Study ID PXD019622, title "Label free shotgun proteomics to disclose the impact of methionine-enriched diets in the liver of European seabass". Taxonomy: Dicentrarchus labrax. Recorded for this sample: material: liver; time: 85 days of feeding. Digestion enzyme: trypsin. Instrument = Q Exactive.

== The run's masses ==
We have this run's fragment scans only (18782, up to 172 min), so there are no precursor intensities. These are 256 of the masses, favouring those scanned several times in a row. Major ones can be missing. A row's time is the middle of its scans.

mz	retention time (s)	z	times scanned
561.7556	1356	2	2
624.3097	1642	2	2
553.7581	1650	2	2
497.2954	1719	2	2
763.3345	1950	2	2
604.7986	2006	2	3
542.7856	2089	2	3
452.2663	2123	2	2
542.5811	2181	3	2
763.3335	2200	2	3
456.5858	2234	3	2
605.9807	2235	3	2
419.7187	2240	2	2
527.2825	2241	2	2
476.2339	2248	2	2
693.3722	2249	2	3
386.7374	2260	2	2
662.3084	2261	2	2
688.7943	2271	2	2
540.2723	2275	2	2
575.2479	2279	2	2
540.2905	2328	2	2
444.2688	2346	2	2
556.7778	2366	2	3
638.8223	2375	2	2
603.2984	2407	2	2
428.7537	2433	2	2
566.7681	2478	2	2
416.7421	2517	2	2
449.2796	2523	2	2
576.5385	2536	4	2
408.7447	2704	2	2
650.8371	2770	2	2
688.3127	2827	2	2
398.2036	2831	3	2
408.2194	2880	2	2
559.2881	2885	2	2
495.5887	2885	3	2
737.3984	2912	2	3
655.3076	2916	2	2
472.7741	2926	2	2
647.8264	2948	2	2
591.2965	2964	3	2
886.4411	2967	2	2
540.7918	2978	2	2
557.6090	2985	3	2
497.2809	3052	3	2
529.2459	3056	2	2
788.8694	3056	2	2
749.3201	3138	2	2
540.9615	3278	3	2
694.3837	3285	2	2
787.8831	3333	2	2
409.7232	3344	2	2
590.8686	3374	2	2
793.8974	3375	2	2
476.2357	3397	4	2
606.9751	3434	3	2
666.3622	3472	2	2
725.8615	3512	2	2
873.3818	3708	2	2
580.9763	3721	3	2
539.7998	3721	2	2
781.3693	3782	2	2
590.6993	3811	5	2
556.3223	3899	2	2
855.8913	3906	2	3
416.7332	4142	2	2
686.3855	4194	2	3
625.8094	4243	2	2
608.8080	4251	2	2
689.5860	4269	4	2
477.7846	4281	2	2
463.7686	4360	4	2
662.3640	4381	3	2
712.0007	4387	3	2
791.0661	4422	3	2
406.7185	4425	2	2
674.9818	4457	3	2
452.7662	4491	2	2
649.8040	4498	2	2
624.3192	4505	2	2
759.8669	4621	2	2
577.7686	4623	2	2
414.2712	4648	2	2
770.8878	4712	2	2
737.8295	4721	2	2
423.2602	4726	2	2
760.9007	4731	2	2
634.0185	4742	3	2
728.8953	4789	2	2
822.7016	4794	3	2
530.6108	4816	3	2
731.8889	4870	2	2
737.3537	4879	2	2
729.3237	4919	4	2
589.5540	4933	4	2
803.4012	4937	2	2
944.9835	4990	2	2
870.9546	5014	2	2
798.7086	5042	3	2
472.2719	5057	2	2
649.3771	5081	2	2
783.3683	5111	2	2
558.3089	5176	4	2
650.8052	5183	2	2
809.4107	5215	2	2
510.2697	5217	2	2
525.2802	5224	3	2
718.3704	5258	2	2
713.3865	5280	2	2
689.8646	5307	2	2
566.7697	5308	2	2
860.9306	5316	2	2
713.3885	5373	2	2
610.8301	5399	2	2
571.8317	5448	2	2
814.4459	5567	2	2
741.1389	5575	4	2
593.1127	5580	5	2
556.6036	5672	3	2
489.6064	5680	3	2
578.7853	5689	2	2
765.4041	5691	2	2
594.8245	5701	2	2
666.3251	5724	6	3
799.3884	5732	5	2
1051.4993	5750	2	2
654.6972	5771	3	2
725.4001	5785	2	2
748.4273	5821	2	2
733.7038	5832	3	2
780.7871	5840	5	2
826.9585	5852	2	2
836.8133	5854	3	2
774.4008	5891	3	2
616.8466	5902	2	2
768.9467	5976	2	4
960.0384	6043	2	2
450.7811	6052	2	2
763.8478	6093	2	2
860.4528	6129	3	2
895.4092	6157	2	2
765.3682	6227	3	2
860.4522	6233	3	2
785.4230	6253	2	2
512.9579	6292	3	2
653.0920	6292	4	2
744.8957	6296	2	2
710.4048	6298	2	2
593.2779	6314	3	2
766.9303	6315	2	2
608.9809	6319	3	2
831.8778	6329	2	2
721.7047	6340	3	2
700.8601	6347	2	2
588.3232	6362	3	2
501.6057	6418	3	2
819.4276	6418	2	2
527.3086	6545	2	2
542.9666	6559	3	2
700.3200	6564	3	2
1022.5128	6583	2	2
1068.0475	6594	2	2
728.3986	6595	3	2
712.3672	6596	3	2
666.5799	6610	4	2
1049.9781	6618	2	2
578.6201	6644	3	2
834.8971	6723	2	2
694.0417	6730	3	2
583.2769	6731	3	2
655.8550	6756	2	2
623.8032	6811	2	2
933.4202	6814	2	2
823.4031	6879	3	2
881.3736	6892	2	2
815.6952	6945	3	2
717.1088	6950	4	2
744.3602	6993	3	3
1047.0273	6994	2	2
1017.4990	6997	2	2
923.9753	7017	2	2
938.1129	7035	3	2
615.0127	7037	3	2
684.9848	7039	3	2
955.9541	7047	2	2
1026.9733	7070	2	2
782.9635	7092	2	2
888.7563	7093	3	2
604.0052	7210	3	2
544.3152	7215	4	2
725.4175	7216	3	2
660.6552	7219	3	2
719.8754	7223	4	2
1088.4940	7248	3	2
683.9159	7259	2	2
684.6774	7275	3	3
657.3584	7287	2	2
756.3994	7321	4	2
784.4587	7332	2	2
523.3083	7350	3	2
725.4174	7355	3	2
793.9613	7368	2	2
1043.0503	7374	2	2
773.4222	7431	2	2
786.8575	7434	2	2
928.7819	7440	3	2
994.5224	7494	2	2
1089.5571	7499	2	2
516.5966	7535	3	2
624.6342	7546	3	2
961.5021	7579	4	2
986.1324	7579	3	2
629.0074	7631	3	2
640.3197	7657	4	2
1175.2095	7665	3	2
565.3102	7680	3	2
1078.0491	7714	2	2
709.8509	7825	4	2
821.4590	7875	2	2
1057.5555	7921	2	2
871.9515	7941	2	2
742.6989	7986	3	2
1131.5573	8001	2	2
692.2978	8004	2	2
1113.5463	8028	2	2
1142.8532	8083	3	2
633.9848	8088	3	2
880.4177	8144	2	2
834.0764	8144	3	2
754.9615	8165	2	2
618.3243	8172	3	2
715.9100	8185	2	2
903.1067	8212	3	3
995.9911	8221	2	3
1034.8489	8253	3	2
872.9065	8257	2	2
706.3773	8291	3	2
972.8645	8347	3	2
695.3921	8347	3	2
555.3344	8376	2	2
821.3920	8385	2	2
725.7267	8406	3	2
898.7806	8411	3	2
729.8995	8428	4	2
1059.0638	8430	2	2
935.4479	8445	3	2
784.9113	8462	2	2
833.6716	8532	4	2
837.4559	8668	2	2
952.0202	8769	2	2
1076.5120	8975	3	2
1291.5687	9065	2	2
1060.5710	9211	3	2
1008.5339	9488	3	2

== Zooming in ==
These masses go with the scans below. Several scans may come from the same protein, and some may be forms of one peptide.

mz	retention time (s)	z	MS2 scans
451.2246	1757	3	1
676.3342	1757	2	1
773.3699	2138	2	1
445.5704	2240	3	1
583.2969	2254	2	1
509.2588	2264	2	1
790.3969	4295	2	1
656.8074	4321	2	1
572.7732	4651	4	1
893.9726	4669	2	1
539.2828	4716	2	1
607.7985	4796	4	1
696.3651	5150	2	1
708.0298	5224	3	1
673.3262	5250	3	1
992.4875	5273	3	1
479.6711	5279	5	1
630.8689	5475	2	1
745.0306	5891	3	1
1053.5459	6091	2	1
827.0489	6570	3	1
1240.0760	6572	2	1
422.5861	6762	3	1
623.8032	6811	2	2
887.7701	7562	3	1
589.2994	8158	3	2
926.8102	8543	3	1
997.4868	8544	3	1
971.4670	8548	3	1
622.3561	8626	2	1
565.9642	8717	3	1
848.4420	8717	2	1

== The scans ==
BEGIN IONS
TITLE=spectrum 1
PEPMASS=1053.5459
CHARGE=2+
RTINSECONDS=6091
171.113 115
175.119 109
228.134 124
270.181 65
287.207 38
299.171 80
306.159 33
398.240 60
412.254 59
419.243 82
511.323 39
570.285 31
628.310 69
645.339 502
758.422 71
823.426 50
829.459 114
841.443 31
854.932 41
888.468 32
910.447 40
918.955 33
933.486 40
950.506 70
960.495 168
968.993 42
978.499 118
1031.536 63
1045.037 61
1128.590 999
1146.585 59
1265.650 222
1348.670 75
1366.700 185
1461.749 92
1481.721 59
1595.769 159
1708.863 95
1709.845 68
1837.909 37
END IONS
What each peak is: 171.113 is b2, 175.119 is y1, 228.134 is int VQ, 270.181 is b3, 299.171 is int AVQ, 306.159 is y2, 398.240 is b4, 412.254 is int AVQL, 419.243 is y3, 511.323 is b5, 628.310 is y5-17, 645.339 is y5, 758.422 is y6, 823.426 is b8-18, 829.459 is y7, 841.443 is b8, 854.932 is y15^2, 910.447 is y16-17^2, 918.955 is y16^2, 950.506 is a9, 960.495 is y8, 978.499 is b9, 1031.536 is y9, 1045.037 is precursor-17^2, 1128.590 is y10, 1146.585 is b11, 1265.650 is y11, 1348.670 is b13, 1366.700 is y12, 1461.749 is b14, 1481.721 is y13, 1595.769 is y14, 1708.863 is y15
Hits:
* VAVQLNDTHPAMAIPELMR (very high)
From: Alpha-1,4 glucan phosphorylase (pygl, A0A8C4IMS3)

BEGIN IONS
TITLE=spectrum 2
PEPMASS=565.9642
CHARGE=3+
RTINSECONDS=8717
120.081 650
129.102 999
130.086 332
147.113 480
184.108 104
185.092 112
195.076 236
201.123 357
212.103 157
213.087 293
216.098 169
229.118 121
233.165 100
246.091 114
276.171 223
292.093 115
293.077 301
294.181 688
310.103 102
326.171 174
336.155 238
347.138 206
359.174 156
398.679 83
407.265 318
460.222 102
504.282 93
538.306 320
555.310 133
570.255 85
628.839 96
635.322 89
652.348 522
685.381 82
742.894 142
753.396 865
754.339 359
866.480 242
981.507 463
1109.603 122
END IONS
What each peak is: 120.081 is Imm-F, 129.102 is y1-18, 130.086 is y1-17, 147.113 is y1, 184.108 is a2, 185.092 is int PD-28, 195.076 is b2-17, 201.123 is int DL-28, 212.103 is b2, 213.087 is int PD, 216.098 is int TN, 229.118 is int DL, 246.091 is int NM, 276.171 is y2-18, 294.181 is y2, 310.103 is b3-17, 326.171 is int PDL, 347.138 is int TNM, 359.174 is int NML, 407.265 is y3, 460.222 is int ITNM, 504.282 is int DLFK, 538.306 is y4, 555.310 is y9^2, 570.255 is b5-17, 628.839 is y10^2, 635.322 is y5-17, 652.348 is y5, 685.381 is y11^2, 742.894 is y12^2, 753.396 is y6, 866.480 is y7, 981.507 is y8, 1109.603 is y9
Hits:
* NPDLFKDITNMLFK (very high)
From: Alpha-1,4 glucan phosphorylase (pygl, A0A8C4IMS3)

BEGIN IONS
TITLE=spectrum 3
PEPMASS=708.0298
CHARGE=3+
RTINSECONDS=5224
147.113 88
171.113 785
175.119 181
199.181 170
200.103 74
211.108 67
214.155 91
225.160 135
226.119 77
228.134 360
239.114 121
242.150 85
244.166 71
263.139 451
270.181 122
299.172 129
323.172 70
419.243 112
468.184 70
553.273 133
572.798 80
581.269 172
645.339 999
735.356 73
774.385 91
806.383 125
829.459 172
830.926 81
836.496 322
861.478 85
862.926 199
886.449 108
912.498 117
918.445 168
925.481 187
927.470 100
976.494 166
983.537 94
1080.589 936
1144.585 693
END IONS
Compared with scan 1, the neutral mass is about 15.99 Da heavier. Shared peaks include that scan's b2, b3, y1, y3, y5 and y7. Moved by the same mass, divided by the ion's charge: that scan's y8 to 976.494, y10 to 1144.585, y15^2 to 862.926.
What each peak is: 171.113 is b2, 175.119 is y1, 214.155 is int QL-28, 228.134 is int VQ, 239.114 is int TH, 242.150 is int QL, 270.181 is b3, 299.172 is int AVQ, 323.172 is y5^2, 419.243 is y3, 468.184 is int NDTH, 572.798 is y10^2, 645.339 is y5, 774.385 is y14-64^2, 806.383 is y14^2, 829.459 is y7, 830.926 is y15-64^2, 862.926 is y15^2, 912.498 is y8-64, 918.445 is y16-17^2, 976.494 is y8, 983.537 is y9-64, 1080.589 is y10-64, 1144.585 is y10
Hits:
* VAVQLNDTHPAM(+15.99)AIPELMR (very high)
From: Alpha-1,4 glucan phosphorylase (pygl, A0A8C4IMS3)

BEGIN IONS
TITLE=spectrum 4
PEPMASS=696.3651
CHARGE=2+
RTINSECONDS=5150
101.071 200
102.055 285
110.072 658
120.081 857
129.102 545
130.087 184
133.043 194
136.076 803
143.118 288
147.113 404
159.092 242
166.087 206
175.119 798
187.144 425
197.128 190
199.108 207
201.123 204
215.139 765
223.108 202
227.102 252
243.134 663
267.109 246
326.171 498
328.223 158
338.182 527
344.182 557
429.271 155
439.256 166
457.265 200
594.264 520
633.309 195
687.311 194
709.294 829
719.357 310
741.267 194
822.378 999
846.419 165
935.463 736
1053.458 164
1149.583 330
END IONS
What each peak is: 102.055 is Imm-E, 133.043 is Imm-C(cam), 175.119 is y1, 215.139 is a2, 243.134 is b2, 326.171 is b3-18, 328.223 is int TIL, 344.182 is b3, 429.271 is a4, 439.256 is b4-18, 457.265 is b4, 594.264 is y5, 709.294 is y6, 822.378 is y7, 935.463 is y8, 1149.583 is y10
Hits:
* IETILLDATC(+57.02)SR (very high)
From: Polyadenylate-binding protein-interacting protein 1 (paip1, A0A8C4FBK2)

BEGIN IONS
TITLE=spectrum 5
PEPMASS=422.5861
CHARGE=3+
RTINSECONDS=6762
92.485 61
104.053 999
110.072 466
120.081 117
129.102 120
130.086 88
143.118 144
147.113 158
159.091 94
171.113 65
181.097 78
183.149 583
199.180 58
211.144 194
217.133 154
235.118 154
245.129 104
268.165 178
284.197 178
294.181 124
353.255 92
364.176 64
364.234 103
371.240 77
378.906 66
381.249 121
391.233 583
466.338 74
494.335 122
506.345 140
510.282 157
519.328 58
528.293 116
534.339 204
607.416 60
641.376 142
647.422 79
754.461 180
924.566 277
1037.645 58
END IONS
What each peak is: 104.053 is Imm-M, 110.072 is Imm-H, 120.081 is Imm-F, 129.102 is y1-18, 130.086 is y1-17, 143.118 is int LG-28, 147.113 is y1, 171.113 is int LG, 183.149 is int PL-28, 211.144 is int PL, 217.133 is int PF-28, 235.118 is int HP, 245.129 is int PF, 268.165 is int PLG, 284.197 is int LGL, 294.181 is y2, 364.234 is int LLH, 378.906 is y10^3, 381.249 is int PLGL, 391.233 is y3, 494.335 is int PLGLL, 510.282 is y4-18, 519.328 is y9^2, 528.293 is y4, 607.416 is int PLGLLL, 641.376 is y5, 754.461 is y6, 924.566 is y8, 1037.645 is y9
Hits:
* MPLGLLLHPFK (very high)
From: SEC24 homolog A, COPII coat complex component (sec24a, A0A8C4GNT7)

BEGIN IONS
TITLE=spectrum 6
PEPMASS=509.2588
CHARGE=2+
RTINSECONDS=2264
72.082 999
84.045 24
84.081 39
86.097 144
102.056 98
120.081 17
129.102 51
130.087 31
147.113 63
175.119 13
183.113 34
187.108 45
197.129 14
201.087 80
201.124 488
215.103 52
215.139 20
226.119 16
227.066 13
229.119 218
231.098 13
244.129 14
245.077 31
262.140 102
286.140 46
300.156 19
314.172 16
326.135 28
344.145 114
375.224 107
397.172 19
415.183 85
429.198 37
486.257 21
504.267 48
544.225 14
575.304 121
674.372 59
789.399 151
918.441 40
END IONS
What each peak is: 72.082 is Imm-V, 84.045 is Imm-E-18, 84.081 is Imm-K-17, 86.097 is Imm-L/I, 102.056 is Imm-E, 129.102 is y1-18, 130.087 is y1-17, 147.113 is y1, 187.108 is int DV-28, 201.087 is int AE, 201.124 is a2, 215.103 is int DV, 227.066 is int ED-18, 229.119 is b2, 244.129 is y2-18, 245.077 is int ED, 262.140 is y2, 286.140 is int DVA, 300.156 is int VAE, 314.172 is int AEL, 326.135 is b3-18, 344.145 is b3, 375.224 is y3, 415.183 is int EDVA, 429.198 is int AELD, 486.257 is y4-18, 504.267 is y4, 575.304 is y5, 674.372 is y6, 789.399 is y7, 918.441 is y8
Hits:
* VEDVAELDK (very high)
From: Alpha-1,4 glucan phosphorylase (pygl, A0A8C4IMS3)

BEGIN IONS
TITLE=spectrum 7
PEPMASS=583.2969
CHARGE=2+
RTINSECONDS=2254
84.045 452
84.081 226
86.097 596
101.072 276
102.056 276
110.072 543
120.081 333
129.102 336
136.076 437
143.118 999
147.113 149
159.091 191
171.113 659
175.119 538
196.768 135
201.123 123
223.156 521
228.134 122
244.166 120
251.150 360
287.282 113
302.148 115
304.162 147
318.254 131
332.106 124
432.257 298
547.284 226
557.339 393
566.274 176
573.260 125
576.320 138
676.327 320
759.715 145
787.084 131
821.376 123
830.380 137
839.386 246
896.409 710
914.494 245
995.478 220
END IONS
What each peak is: 84.045 is Imm-E-18, 102.056 is Imm-E, 136.076 is Imm-Y, 143.118 is a2, 171.113 is b2, 175.119 is y1, 201.123 is int TV, 432.257 is y4, 547.284 is y5, 676.327 is y6, 821.376 is y7-18, 839.386 is y7, 896.409 is y8, 995.478 is y9
Hits:
* AVVGYEDGTVR (very high)
From: Angio-associated migratory cell protein (A0A8C4FDR9)

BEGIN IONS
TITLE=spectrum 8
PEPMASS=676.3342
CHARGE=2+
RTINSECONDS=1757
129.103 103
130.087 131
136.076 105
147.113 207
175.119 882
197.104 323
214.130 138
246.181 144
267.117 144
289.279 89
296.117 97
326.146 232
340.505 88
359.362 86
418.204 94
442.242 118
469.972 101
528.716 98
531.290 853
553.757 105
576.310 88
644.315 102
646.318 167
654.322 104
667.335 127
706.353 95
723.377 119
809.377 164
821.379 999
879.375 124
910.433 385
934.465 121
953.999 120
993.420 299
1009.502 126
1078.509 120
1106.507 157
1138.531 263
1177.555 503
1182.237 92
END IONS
What each peak is: 136.076 is Imm-Y, 175.119 is y1, 197.104 is b2-17, 214.130 is b2, 326.146 is b3-17, 418.204 is y3, 442.242 is b4, 531.290 is y4, 646.318 is y5, 667.335 is precursor-18^2, 706.353 is b6, 809.377 is y6, 821.379 is b7, 910.433 is y7, 934.465 is b8, 1009.502 is y8, 1138.531 is y9, 1177.555 is b10
Hits:
* GREVTYDLQDR (very high)
From: glycine hydroxymethyltransferase (LOC127377667, A0A8C4H6A7)

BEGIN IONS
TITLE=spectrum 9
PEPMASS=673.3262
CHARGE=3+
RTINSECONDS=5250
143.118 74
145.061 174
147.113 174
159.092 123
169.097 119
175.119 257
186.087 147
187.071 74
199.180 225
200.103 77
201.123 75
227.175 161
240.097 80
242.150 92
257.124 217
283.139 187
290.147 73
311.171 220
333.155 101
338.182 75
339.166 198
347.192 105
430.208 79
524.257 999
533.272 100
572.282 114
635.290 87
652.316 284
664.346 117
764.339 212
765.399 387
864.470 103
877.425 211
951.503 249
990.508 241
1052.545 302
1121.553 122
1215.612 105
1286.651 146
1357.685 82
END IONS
What each peak is: 145.061 is b2, 169.097 is int PA, 175.119 is y1, 186.087 is int AN, 242.150 is int LQ, 283.139 is int PAN, 290.147 is y2, 333.155 is int ANF, 430.208 is int PANF, 524.257 is y4, 572.282 is int PANFAA, 635.290 is y5-17, 652.316 is y5, 765.399 is y6, 864.470 is y7, 951.503 is y8, 1052.545 is y9, 1215.612 is y10, 1286.651 is y11, 1357.685 is y12
Hits:
* SGSPANFAAYTSVLQPHDR (very high)
From: glycine hydroxymethyltransferase (LOC127377667, A0A8C4H6A7)

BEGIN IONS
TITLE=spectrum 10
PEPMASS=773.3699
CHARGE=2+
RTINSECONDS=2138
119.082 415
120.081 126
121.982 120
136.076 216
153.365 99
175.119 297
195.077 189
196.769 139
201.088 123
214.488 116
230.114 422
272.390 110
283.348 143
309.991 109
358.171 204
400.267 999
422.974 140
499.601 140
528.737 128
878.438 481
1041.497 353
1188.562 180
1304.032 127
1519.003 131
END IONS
What each peak is: 120.081 is Imm-F, 136.076 is Imm-Y, 175.119 is y1, 201.088 is int EA, 230.114 is b2, 358.171 is b3, 400.267 is y3, 878.438 is y7, 1041.497 is y8, 1188.562 is y9
Hits:
* TQQFYYEADPKR (very high)
From: Alpha-1,4 glucan phosphorylase (pygl, A0A8C4IMS3)

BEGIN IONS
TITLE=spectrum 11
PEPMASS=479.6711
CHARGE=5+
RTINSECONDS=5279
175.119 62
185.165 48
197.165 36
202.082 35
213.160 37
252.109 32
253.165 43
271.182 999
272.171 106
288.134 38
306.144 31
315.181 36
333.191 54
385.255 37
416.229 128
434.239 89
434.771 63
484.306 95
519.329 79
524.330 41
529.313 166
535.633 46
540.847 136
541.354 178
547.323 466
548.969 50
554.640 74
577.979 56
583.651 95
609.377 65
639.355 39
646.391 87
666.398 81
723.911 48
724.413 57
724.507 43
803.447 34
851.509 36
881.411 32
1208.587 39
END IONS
What each peak is: 175.119 is y1, 185.165 is int LV-28, 202.082 is int SGG, 213.160 is int LV, 252.109 is int NH, 271.182 is y4^2, 272.171 is y2, 288.134 is int GFT-18, 306.144 is int GFT, 315.181 is b3-18, 333.191 is b3, 416.229 is b4-18, 434.239 is b4, 434.771 is y7^2, 484.306 is y8^2, 519.329 is a5, 524.330 is y4-17, 529.313 is b5-18, 535.633 is y14^3, 540.847 is y9^2, 541.354 is y4, 547.323 is b5, 554.640 is y15^3, 583.651 is y16^3, 609.377 is y10^2, 639.355 is y5-17, 646.391 is b6, 666.398 is y11^2, 723.911 is y12^2, 724.413 is y12^2 isotope, 851.509 is y7-17
Hits:
* KGFTLVSGGTDNHLVLVDLRPR (very high)
From: glycine hydroxymethyltransferase (LOC127377667, A0A8C4H6A7)

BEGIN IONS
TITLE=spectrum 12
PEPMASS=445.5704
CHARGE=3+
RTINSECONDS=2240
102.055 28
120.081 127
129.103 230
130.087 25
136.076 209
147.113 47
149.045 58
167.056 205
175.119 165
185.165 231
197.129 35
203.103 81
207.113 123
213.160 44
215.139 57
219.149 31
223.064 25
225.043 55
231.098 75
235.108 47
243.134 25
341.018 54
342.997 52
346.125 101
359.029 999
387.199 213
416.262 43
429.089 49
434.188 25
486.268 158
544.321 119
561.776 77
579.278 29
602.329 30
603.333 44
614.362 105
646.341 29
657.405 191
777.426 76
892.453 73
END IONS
What each peak is: 102.055 is Imm-E, 136.076 is Imm-Y, 175.119 is y1, 185.165 is a2, 213.160 is b2, 346.125 is int TED, 387.199 is y3, 486.268 is y4, 561.776 is y9^2, 614.362 is y5, 777.426 is y6, 892.453 is y7
Hits:
* VITEDYKVPDR (very high)
From: K Homology domain-containing protein (LOC127365047, A0A8P4K8F4)

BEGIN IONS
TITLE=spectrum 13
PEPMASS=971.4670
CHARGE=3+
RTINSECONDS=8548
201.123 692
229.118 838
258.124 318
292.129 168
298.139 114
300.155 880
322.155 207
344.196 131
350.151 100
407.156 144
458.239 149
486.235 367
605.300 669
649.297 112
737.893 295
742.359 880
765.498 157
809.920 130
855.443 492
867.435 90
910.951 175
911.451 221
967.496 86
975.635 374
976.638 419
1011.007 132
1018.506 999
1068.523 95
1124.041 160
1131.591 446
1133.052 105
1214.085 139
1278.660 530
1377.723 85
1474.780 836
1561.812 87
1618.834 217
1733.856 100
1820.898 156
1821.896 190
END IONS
What each peak is: 201.123 is a2, 229.118 is b2, 258.124 is int AW, 292.129 is int YQ, 300.155 is b3, 322.155 is int WY-28, 344.196 is int PVF, 350.151 is int WY, 407.156 is int YQD, 458.239 is a4, 486.235 is b4, 605.300 is y6, 649.297 is b5, 737.893 is y13^2, 742.359 is y7, 809.920 is y15^2, 855.443 is y8, 867.435 is y16^2, 910.951 is y17^2, 911.451 is y17^2 isotope, 967.496 is y18^2, 1011.007 is y19^2, 1018.506 is y9, 1068.523 is y20^2, 1124.041 is y21-17^2, 1131.591 is y10, 1214.085 is y22^2, 1278.660 is y11, 1377.723 is y12, 1474.780 is y13, 1561.812 is y14, 1618.834 is y15, 1733.856 is y16, 1820.898 is y17, 1821.896 is y17 isotope
Hits:
* DLAWYQDSLSDGSPVFIYLHGNTGTR (very high)
From: Si:ch211-117n7.6 (si:ch211-117n7.7, A0A8P4KLV3)

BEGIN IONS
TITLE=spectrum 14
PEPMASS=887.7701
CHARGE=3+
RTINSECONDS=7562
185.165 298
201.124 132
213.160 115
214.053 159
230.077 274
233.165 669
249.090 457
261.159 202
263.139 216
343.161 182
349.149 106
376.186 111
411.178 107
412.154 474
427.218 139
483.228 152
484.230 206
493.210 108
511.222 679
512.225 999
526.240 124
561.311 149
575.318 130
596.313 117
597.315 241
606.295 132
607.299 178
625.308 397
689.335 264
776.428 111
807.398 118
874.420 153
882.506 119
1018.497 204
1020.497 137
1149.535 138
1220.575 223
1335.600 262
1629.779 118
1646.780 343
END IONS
What each peak is: 230.077 is int DGG, 233.165 is a2, 261.159 is b2, 343.161 is int LDGG, 376.186 is b3, 427.218 is int PTLD, 689.335 is y5, 1018.497 is y8, 1149.535 is y9, 1220.575 is y10, 1335.600 is y11, 1646.780 is y14
Hits:
* FLDGGLLANNPTLDAMSEIHQYNK (high)
From: phospholipase A2 (pla2g6, A0A8C4DFP7)

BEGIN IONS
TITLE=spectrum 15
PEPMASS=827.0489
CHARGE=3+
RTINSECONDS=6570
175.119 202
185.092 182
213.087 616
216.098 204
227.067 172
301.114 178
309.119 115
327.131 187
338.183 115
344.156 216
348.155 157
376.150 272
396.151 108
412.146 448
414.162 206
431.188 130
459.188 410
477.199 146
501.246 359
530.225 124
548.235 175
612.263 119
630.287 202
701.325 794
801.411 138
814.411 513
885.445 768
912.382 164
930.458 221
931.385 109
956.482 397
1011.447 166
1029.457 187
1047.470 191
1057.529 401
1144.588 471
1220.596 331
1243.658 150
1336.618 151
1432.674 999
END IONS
What each peak is: 175.119 is y1, 185.092 is int PD-28, 213.087 is int PD, 216.098 is b2, 327.131 is b3-17, 338.183 is y2, 344.156 is b3, 376.150 is int PDY, 414.162 is b4-17, 431.188 is b4, 477.199 is int PDYT, 501.246 is y3, 548.235 is int PDYTA, 630.287 is y4, 701.325 is y5, 814.411 is y6, 885.445 is y7, 956.482 is y8, 1029.457 is b10-18, 1047.470 is b10, 1057.529 is y9, 1220.596 is y10, 1432.674 is y12
Hits:
* QSQSSQQSSVPDYTAALAEYYR (very high)
From: K Homology domain-containing protein (LOC127365047, A0A8P4K8F4)

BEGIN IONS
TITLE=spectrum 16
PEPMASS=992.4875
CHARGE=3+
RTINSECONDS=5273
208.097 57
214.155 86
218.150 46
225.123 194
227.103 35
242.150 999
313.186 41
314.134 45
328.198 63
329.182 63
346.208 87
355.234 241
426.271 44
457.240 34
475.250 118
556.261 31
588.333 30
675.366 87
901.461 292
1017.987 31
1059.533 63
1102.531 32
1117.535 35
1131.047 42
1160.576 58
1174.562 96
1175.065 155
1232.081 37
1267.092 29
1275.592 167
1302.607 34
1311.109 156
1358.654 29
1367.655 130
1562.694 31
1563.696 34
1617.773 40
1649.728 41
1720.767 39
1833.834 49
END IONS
What each peak is: 214.155 is a2, 218.150 is y2, 225.123 is b2-17, 227.103 is int PE, 242.150 is b2, 313.186 is int QIA, 314.134 is int PES, 328.198 is y3-18, 329.182 is y3-17, 346.208 is y3, 355.234 is b3, 426.271 is b4, 457.240 is y4-18, 475.250 is y4, 556.261 is int PESIE, 588.333 is y5, 675.366 is y6, 901.461 is y8, 1059.533 is y10, 1102.531 is y20^2, 1131.047 is y21^2, 1160.576 is y11, 1174.562 is y22^2, 1175.065 is y22^2 isotope, 1232.081 is y23^2, 1275.592 is y24^2, 1302.607 is y25-17^2, 1311.109 is y25^2, 1367.655 is y26^2, 1617.773 is y15
Hits:
* IQIASDSGGLMERPC(+57.02)SLTGTPESIEQAK (very high)
From: K Homology domain-containing protein (LOC127365047, A0A8P4K8F4)

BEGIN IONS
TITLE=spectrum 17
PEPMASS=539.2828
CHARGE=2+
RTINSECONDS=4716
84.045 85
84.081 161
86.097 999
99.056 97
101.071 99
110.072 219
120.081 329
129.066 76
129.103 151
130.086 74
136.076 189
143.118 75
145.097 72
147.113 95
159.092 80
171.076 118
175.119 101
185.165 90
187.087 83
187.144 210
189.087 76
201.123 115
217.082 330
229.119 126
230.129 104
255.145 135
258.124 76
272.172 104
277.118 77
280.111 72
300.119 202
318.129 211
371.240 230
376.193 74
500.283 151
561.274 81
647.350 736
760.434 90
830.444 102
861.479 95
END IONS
What each peak is: 84.045 is Imm-E-18, 86.097 is Imm-L/I, 120.081 is Imm-F, 175.119 is y1, 189.087 is a2, 201.123 is int EV-28, 217.082 is b2, 229.119 is int EV, 255.145 is y2-17, 272.172 is y2, 277.118 is int FE, 300.119 is b3-18, 318.129 is b3, 371.240 is y3, 500.283 is y4, 647.350 is y5, 760.434 is y6, 861.479 is y7
Hits:
* TDTIFEVPR (very high)
From: glucuronosyltransferase (LOC127363941, A0A8P4GFE8)

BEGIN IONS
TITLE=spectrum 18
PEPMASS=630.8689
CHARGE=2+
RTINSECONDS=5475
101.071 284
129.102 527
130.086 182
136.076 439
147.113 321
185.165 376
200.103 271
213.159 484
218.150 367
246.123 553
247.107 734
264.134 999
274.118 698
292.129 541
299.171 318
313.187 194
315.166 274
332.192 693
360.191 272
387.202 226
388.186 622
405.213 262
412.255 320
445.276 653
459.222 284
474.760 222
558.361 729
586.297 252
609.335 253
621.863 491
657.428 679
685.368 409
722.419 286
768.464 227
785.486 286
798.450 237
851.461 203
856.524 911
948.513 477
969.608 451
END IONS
What each peak is: 101.071 is a1, 129.102 is y1-18, 130.086 is y1-17, 136.076 is Imm-Y, 147.113 is y1, 185.165 is int VL-28, 200.103 is int AQ, 213.159 is int VL, 218.150 is y2, 264.134 is a2, 274.118 is b2-18, 292.129 is b2, 299.171 is int AQV, 313.187 is int IAQ, 315.166 is y3-17, 332.192 is y3, 387.202 is b3-18, 388.186 is b3-17, 405.213 is b3, 412.255 is int IAQV, 445.276 is y4, 459.222 is b4-17, 558.361 is y5, 586.297 is b5-18, 621.863 is precursor-18^2, 657.428 is y6, 685.368 is b6-18, 768.464 is y7-17, 785.486 is y7, 798.450 is b7-18, 856.524 is y8, 969.608 is y9
Hits:
* QYIAQVLLNAK (very high)
From: glycine hydroxymethyltransferase (LOC127377667, A0A8C4H6A7)

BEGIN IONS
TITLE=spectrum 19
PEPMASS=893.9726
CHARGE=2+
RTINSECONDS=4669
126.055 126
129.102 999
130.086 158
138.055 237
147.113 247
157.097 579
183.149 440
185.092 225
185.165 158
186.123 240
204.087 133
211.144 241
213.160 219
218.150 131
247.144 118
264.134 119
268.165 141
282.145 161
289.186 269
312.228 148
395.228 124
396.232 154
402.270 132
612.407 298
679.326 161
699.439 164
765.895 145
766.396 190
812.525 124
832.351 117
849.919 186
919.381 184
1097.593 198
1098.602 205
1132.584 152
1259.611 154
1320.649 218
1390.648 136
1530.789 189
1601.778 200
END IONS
What each peak is: 129.102 is y1-18, 130.086 is y1-17, 147.113 is y1, 218.150 is y2, 268.165 is int PLG, 289.186 is y3, 402.270 is y4, 612.407 is y6, 699.439 is y7, 765.895 is y14^2, 766.396 is y14^2 isotope, 812.525 is y8, 1132.584 is y10, 1320.649 is y12, 1530.789 is y14
Hits:
* AGKPLGMC(+57.02)C(+57.02)ISPILAAK (very high)
From: Si:ch211-153b23.5 (A0A8C4EHH5)

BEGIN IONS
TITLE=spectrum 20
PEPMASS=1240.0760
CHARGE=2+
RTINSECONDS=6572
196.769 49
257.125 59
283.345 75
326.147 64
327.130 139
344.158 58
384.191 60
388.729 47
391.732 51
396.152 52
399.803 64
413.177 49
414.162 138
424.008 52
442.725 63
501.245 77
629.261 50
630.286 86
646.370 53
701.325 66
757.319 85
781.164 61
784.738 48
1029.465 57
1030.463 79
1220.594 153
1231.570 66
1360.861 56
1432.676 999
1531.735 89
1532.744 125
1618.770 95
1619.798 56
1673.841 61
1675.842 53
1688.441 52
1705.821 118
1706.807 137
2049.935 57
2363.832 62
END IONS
The same neutral mass as scan 15, in a different charge state and at about the same time. Shared peaks include scan 15's b3, y3, y4, y5, y10 and y12.
What each peak is: 257.125 is int QQ, 326.147 is b3-18, 327.130 is b3-17, 344.158 is b3, 413.177 is b4-18, 414.162 is b4-17, 501.245 is y3, 629.261 is b6-17, 630.286 is y4, 701.325 is y5, 757.319 is b7-17, 1029.465 is b10-18, 1220.594 is y10, 1231.570 is precursor-17^2, 1432.676 is y12, 1531.735 is y13, 1532.744 is y13 isotope, 1618.770 is y14, 1705.821 is y15
Hits:
* QSQSSQQSSVPDYTAALAEYYR (high)
From: K Homology domain-containing protein (LOC127365047, A0A8P4K8F4)

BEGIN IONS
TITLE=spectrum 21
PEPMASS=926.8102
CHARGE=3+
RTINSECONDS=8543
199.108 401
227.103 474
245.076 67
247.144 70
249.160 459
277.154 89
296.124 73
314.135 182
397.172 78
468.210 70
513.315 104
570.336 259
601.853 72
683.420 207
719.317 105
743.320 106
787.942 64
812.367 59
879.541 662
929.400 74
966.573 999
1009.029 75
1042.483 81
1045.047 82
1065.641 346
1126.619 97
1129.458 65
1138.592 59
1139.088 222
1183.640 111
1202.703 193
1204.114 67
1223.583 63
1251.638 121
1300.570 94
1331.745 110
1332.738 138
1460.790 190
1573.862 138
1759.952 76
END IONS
What each peak is: 199.108 is int PE-28, 227.103 is int PE, 249.160 is a2, 277.154 is b2, 296.124 is int PES-18, 314.135 is int PES, 513.315 is y4, 570.336 is y5, 601.853 is y11^2, 683.420 is y6, 879.541 is y8, 966.573 is y9, 1009.029 is y17^2, 1065.641 is y10, 1138.592 is y20^2, 1202.703 is y11, 1251.638 is y22^2, 1331.745 is y12, 1332.738 is y12 isotope, 1460.790 is y13, 1573.862 is y14, 1759.952 is y15
Hits:
* LYPESTAQEWIEEHVSPVLGPLQR (very high)
From: beta-N-acetylhexosaminidase (A0A8C4DY28)

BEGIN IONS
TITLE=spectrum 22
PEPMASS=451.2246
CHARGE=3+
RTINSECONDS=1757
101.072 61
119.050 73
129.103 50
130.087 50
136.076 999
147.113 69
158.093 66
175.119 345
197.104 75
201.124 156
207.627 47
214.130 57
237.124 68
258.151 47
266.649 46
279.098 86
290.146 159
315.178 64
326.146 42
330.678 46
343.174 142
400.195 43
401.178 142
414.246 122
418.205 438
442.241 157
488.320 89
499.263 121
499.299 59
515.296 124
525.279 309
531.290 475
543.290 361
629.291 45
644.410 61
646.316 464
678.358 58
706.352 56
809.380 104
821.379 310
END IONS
Same neutral mass as scan 8, in a different charge state and at about the same time. Recurring here: that scan's b4, b6, b7, y1, y3, y4, y5 and y6.
What each peak is: 101.072 is Imm-Q, 136.076 is Imm-Y, 158.093 is y1-17, 175.119 is y1, 197.104 is b2-17, 201.124 is int VT, 214.130 is b2, 279.098 is int YD, 290.146 is y2, 315.178 is a3, 326.146 is b3-17, 343.174 is b3, 400.195 is y3-18, 401.178 is y3-17, 414.246 is a4, 418.205 is y3, 442.241 is b4, 515.296 is a5, 525.279 is b5-18, 531.290 is y4, 543.290 is b5, 629.291 is y5-17, 646.316 is y5, 678.358 is a6, 706.352 is b6, 809.380 is y6, 821.379 is b7
Hits:
* GREVTYDLQDR (very high)
From: glycine hydroxymethyltransferase (LOC127377667, A0A8C4H6A7)

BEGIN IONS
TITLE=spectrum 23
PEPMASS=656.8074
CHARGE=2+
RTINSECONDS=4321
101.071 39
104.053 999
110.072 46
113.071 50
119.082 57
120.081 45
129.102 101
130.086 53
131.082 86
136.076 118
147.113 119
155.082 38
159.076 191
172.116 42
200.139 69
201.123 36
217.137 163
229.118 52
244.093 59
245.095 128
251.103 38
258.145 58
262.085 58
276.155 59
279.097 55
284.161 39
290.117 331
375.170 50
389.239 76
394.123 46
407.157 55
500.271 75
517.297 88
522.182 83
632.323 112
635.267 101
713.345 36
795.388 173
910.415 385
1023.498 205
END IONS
What each peak is: 101.071 is Imm-Q, 104.053 is Imm-M, 129.102 is y1-18, 130.086 is y1-17, 131.082 is a2, 136.076 is Imm-Y, 147.113 is y1, 159.076 is b2, 201.123 is int ID-28, 229.118 is int ID, 244.093 is int DQ, 251.103 is int DY-28, 258.145 is y2-18, 276.155 is y2, 279.097 is int DY, 290.117 is b3, 389.239 is y3, 394.123 is int DYD, 407.157 is int YDQ, 500.271 is y4-17, 517.297 is y4, 522.182 is int DYDQ, 632.323 is y5, 795.388 is y6, 910.415 is y7, 1023.498 is y8
Hits:
* TGMIDYDQLEK (very high)
From: glycine hydroxymethyltransferase (LOC127377667, A0A8C4H6A7)

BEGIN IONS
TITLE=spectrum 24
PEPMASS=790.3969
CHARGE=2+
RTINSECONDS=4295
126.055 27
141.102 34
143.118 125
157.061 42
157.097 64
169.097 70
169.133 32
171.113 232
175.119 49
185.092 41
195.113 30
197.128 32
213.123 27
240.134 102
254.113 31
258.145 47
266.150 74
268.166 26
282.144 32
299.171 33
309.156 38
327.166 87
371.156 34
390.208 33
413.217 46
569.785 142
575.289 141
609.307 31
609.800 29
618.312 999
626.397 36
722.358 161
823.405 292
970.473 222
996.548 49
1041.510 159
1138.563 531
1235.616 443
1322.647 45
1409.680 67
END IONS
What each peak is: 141.102 is int PA-28, 143.118 is a2, 157.097 is int SP-28, 169.097 is int PA, 171.113 is b2, 175.119 is y1, 185.092 is int SP, 195.113 is int PP, 240.134 is b3-18, 258.145 is b3, 266.150 is int PPA, 282.144 is int SPP, 327.166 is b4-18, 390.208 is y3, 413.217 is int PPAF, 569.785 is y10^2, 575.289 is y5, 609.307 is y11-18^2, 609.800 is y11-17^2, 618.312 is y11^2, 722.358 is y6, 823.405 is y7, 970.473 is y8, 1041.510 is y9, 1138.563 is y10, 1235.616 is y11, 1322.647 is y12, 1409.680 is y13
Hits:
* VASSPPAFTFGQTNR (very high)
From: Eukaryotic translation elongation factor 1 gamma (eef1g, A0A8C4F435)

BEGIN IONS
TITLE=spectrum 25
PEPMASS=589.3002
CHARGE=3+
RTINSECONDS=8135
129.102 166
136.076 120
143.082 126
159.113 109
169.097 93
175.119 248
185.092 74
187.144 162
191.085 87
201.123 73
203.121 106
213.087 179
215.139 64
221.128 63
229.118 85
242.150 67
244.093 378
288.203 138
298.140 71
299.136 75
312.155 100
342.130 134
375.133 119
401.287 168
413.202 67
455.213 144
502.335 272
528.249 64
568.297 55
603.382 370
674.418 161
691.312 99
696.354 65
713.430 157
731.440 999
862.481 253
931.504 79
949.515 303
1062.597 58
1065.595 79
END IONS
What each peak is: none
Hits: no reliable match

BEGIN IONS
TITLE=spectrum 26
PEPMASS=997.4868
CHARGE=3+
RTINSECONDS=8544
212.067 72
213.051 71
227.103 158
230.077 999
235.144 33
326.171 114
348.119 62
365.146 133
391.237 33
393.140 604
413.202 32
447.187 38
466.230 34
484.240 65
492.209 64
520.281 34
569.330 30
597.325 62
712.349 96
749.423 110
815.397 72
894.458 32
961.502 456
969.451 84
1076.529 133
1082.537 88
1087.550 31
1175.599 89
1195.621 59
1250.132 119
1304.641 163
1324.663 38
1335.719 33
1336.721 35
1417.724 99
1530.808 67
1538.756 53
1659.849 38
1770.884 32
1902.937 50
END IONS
What each peak is: 212.067 is b2-18, 213.051 is b2-17, 227.103 is int PE, 230.077 is b2, 326.171 is int VPE, 365.146 is a3, 391.237 is y3, 393.140 is b3, 413.202 is int PEVS, 484.240 is int PEVSA, 492.209 is b4, 520.281 is y4, 597.325 is int PEVSAL, 749.423 is y6, 894.458 is y15^2, 961.502 is y8, 1076.529 is y9, 1087.550 is y19^2, 1175.599 is y10, 1250.132 is y22^2, 1304.641 is y11, 1417.724 is y12, 1530.808 is y13, 1659.849 is y14, 1770.884 is y15-17, 1902.937 is y16
Hits:
* DNYVPEVSALDQELIEVDPDTKEMLK (very high)
From: Small ribosomal subunit protein eS17 (zgc:114188, A0A8P4KQ87)

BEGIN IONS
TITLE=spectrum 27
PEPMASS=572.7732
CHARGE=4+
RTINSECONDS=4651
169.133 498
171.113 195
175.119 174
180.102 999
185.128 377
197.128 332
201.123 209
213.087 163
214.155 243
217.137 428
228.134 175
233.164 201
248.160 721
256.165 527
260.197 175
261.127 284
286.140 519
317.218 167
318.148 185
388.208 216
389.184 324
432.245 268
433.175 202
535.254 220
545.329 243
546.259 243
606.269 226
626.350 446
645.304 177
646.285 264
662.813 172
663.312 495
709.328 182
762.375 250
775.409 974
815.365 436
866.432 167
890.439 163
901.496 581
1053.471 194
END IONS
What each peak is: 197.128 is b2-64, 248.160 is y2, 261.127 is b2, 318.148 is b3, 546.259 is b5, 709.328 is y13^2, 815.365 is y7, 1053.471 is y9
Hits:
* IM(+15.99)GLDLPDGGHLTHGYMTDTK (high)
From: glycine hydroxymethyltransferase (LOC127377667, A0A8C4H6A7)

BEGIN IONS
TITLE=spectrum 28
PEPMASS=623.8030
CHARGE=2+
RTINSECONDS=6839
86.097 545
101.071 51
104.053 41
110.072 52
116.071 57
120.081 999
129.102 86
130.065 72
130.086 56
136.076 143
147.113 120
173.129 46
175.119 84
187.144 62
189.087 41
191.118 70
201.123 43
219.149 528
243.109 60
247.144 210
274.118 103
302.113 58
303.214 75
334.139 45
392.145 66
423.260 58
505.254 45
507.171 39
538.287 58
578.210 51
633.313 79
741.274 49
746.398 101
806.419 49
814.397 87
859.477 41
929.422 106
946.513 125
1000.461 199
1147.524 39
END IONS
What each peak is: 86.097 is Imm-L/I, 120.081 is Imm-F, 129.102 is y1-18, 130.086 is y1-17, 136.076 is Imm-Y, 147.113 is y1, 219.149 is a2, 247.144 is b2, 334.139 is int FAD, 392.145 is int DFE, 423.260 is y3, 507.171 is int DFED, 538.287 is y4, 814.397 is y6, 929.422 is y7, 1000.461 is y8, 1147.524 is y9
Hits:
* VFADFEDYIK (very high)
From: Alpha-1,4 glucan phosphorylase (pygl, A0A8C4IMS3)

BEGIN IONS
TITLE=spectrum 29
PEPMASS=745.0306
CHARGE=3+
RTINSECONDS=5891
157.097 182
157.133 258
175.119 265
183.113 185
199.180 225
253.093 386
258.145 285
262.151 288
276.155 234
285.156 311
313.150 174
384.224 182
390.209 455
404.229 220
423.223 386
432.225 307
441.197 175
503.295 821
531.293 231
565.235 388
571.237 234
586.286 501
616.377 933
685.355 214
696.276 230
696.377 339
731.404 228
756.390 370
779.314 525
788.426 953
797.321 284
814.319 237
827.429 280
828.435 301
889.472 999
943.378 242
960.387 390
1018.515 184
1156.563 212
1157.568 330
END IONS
What each peak is: 157.097 is b2, 175.119 is y1, 262.151 is y2, 285.156 is int GVGA, 384.224 is b5, 390.209 is y3, 503.295 is y4, 531.293 is b6, 571.237 is int PTEQD, 616.377 is y5, 731.404 is y6, 788.426 is y7, 889.472 is y8, 1018.515 is y9
Hits:
* VGVGAFPTEQDNETGDLLQSR (very high)
From: Adenylosuccinate synthetase (adssl, A0A8C4I7Z0)
Probable co-eluting peptide: HDPTNMTYISNQAAVYFEK [z=3] - 253.093 is b2, 276.155 is y2, 423.223 is y3, 565.235 is b5, 586.286 is y4, 685.355 is y5, 696.276 is b6, 756.390 is y6, 797.321 is b7, 827.429 is y7, 960.387 is b8, 1156.563 is y10

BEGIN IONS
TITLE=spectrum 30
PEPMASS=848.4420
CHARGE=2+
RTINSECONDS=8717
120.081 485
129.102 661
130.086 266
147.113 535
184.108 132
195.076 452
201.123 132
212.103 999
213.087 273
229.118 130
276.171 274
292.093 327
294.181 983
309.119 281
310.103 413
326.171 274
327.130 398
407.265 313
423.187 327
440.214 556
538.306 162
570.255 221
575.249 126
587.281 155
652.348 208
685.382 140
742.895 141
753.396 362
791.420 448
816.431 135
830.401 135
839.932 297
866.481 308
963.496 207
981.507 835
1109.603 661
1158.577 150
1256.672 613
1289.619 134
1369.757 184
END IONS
The same neutral mass as scan 2, in a different charge state and at about the same time. The peaks in common include scan 2's y4, y5, y6, y7, y8, y9, y11^2 and y12^2.
What each peak is: 120.081 is Imm-F, 129.102 is y1-18, 130.086 is y1-17, 147.113 is y1, 184.108 is a2, 195.076 is b2-17, 201.123 is int DL-28, 212.103 is b2, 213.087 is int PD, 229.118 is int DL, 276.171 is y2-18, 294.181 is y2, 309.119 is b3-18, 310.103 is b3-17, 326.171 is int PDL, 327.130 is b3, 407.265 is y3, 423.187 is b4-17, 440.214 is b4, 538.306 is y4, 570.255 is b5-17, 587.281 is b5, 652.348 is y5, 685.382 is y11^2, 742.895 is y12^2, 753.396 is y6, 791.420 is y13^2, 830.401 is b7, 839.932 is precursor-17^2, 866.481 is y7, 963.496 is y8-18, 981.507 is y8, 1109.603 is y9, 1158.577 is b10, 1256.672 is y10, 1289.619 is b11, 1369.757 is y11
Hits:
* NPDLFKDITNMLFK (very high)
From: Alpha-1,4 glucan phosphorylase (pygl, A0A8C4IMS3)

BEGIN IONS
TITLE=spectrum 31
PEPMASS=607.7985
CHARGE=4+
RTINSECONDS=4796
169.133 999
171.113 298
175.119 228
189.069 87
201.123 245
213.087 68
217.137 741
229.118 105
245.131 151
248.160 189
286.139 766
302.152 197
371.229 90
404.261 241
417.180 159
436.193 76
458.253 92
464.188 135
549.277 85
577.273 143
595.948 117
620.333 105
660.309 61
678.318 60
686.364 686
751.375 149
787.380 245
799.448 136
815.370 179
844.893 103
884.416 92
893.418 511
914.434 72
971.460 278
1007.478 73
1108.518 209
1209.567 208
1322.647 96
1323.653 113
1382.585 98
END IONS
What each peak is: 171.113 is int GL, 175.119 is y1, 189.069 is int MG, 201.123 is int LD-28, 213.087 is int PD, 217.137 is a2, 229.118 is int LD, 245.131 is b2, 286.139 is int GLD, 302.152 is b3, 404.261 is y3, 417.180 is int MGLD, 464.188 is int PDGGH, 577.273 is int PDGGHL, 595.948 is y16^3, 620.333 is y5, 751.375 is y6, 787.380 is y14^2, 844.893 is y15^2, 884.416 is y16-18^2, 893.418 is y16^2, 914.434 is y7, 971.460 is y8, 1007.478 is y18^2, 1108.518 is y9, 1209.567 is y10, 1322.647 is y11, 1323.653 is y11 isotope
Hits:
* IMGLDLPDGGHLTHGYMTDTKR (very high)
From: glycine hydroxymethyltransferase (LOC127377667, A0A8C4H6A7)

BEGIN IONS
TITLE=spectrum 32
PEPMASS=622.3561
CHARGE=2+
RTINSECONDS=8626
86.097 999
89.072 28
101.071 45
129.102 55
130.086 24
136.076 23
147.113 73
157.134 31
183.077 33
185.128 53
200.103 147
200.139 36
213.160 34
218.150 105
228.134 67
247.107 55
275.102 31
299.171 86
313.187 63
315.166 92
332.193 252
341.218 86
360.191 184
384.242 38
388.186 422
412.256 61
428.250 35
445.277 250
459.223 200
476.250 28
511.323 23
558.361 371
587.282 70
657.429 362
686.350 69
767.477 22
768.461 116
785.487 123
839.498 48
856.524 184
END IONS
Compared with scan 18, the neutral mass is about 17.03 Da lighter. Recurring here: that scan's y1, y2, y3, y4, y5, y6, y7 and y8. Moved by the same mass: that scan's b2 to 275.102, b3 to 388.186.
What each peak is: 86.097 is Imm-L/I, 101.071 is Imm-Q, 129.102 is y1-18, 130.086 is y1-17, 136.076 is Imm-Y, 147.113 is y1, 157.134 is int IA-28, 185.128 is int IA, 200.103 is int AQ, 200.139 is y2-18, 213.160 is int VL, 218.150 is y2, 228.134 is int QV, 247.107 is a2, 275.102 is b2, 299.171 is int AQV, 313.187 is int IAQ, 315.166 is y3-17, 332.193 is y3, 341.218 is int QVL, 360.191 is a3, 388.186 is b3, 412.256 is int IAQV, 428.250 is y4-17, 445.277 is y4, 459.223 is b4, 476.250 is int YIAQ, 558.361 is y5, 587.282 is b5, 657.429 is y6, 686.350 is b6, 768.461 is y7-17, 785.487 is y7, 839.498 is y8-17, 856.524 is y8
Hits:
* (-17.03)-QYIAQVLLNAK (very high)
From: glycine hydroxymethyltransferase (LOC127377667, A0A8C4H6A7)

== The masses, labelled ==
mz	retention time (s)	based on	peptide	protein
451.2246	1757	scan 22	GREVTYDLQDR	glycine hydroxymethyltransferase (A0A8C4H6A7)
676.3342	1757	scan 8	GREVTYDLQDR	glycine hydroxymethyltransferase (A0A8C4H6A7)
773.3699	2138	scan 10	TQQFYYEADPKR	pygl
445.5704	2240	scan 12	VITEDYKVPDR	K Homology domain-containing protein (A0A8P4K8F4)
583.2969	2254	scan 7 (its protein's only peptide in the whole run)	AVVGYEDGTVR	Angio-associated migratory cell protein (A0A8C4FDR9) (rests on one peptide)
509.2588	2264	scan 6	VEDVAELDK	pygl
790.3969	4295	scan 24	VASSPPAFTFGQTNR	eef1g
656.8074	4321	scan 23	TGMIDYDQLEK	glycine hydroxymethyltransferase (A0A8C4H6A7)
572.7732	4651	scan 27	IM(+15.99)GLDLPDGGHLTHGYMTDTK	glycine hydroxymethyltransferase (A0A8C4H6A7)
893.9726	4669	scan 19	AGKPLGMC(+57.02)C(+57.02)ISPILAAK	Si:ch211-153b23.5 (A0A8C4EHH5)
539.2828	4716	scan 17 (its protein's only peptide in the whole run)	TDTIFEVPR	glucuronosyltransferase (A0A8P4GFE8) (rests on one peptide)
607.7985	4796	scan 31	IMGLDLPDGGHLTHGYMTDTKR	glycine hydroxymethyltransferase (A0A8C4H6A7)
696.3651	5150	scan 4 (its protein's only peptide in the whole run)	IETILLDATC(+57.02)SR	paip1 (rests on one peptide)
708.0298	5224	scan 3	VAVQLNDTHPAM(+15.99)AIPELMR	pygl
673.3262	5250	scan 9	SGSPANFAAYTSVLQPHDR	glycine hydroxymethyltransferase (A0A8C4H6A7)
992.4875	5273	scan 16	IQIASDSGGLMERPC(+57.02)SLTGTPESIEQAK	K Homology domain-containing protein (A0A8P4K8F4)
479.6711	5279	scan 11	KGFTLVSGGTDNHLVLVDLRPR	glycine hydroxymethyltransferase (A0A8C4H6A7)
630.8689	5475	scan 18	QYIAQVLLNAK	glycine hydroxymethyltransferase (A0A8C4H6A7)
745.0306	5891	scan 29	VGVGAFPTEQDNETGDLLQSR	adssl
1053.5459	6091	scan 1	VAVQLNDTHPAMAIPELMR	pygl
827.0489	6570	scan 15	QSQSSQQSSVPDYTAALAEYYR	K Homology domain-containing protein (A0A8P4K8F4)
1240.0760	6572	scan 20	QSQSSQQSSVPDYTAALAEYYR	K Homology domain-containing protein (A0A8P4K8F4)
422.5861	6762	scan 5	MPLGLLLHPFK	sec24a
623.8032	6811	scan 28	VFADFEDYIK	pygl
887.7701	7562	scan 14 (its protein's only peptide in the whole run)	FLDGGLLANNPTLDAMSEIHQYNK	pla2g6 (rests on one peptide)
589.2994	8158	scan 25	unassigned	-
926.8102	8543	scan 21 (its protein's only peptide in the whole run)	LYPESTAQEWIEEHVSPVLGPLQR	beta-N-acetylhexosaminidase (A0A8C4DY28) (rests on one peptide)
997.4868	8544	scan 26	DNYVPEVSALDQELIEVDPDTKEMLK	Small ribosomal subunit protein eS17 (A0A8P4KQ87)
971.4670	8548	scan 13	DLAWYQDSLSDGSPVFIYLHGNTGTR	si:ch211-117n7.7
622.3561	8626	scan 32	(-17.03)-QYIAQVLLNAK	glycine hydroxymethyltransferase (A0A8C4H6A7)
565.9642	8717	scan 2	NPDLFKDITNMLFK	pygl
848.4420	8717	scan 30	NPDLFKDITNMLFK	pygl

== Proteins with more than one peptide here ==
- Scans 1, 2, 3, 6, 10, 28 and 30: 5 peptides of Alpha-1,4 glucan phosphorylase (pygl, A0A8C4IMS3). These scans cover residues 110-121, 371-389, 753-761, 792-805 and 811-820 of its 892 residues.
- Scans 8, 9, 11, 18, 22, 23, 27, 31 and 32: 7 peptides of glycine hydroxymethyltransferase (LOC127377667, A0A8C4H6A7). These scans cover residues 141-181, 200-210, 302-312, 347-357 and 366-387 of its 502 residues.
- Scans 12, 15, 16 and 20: 3 peptides of K Homology domain-containing protein (LOC127365047, A0A8P4K8F4). These scans cover residues 81-91, 115-142 and 532-553 of its 567 residues.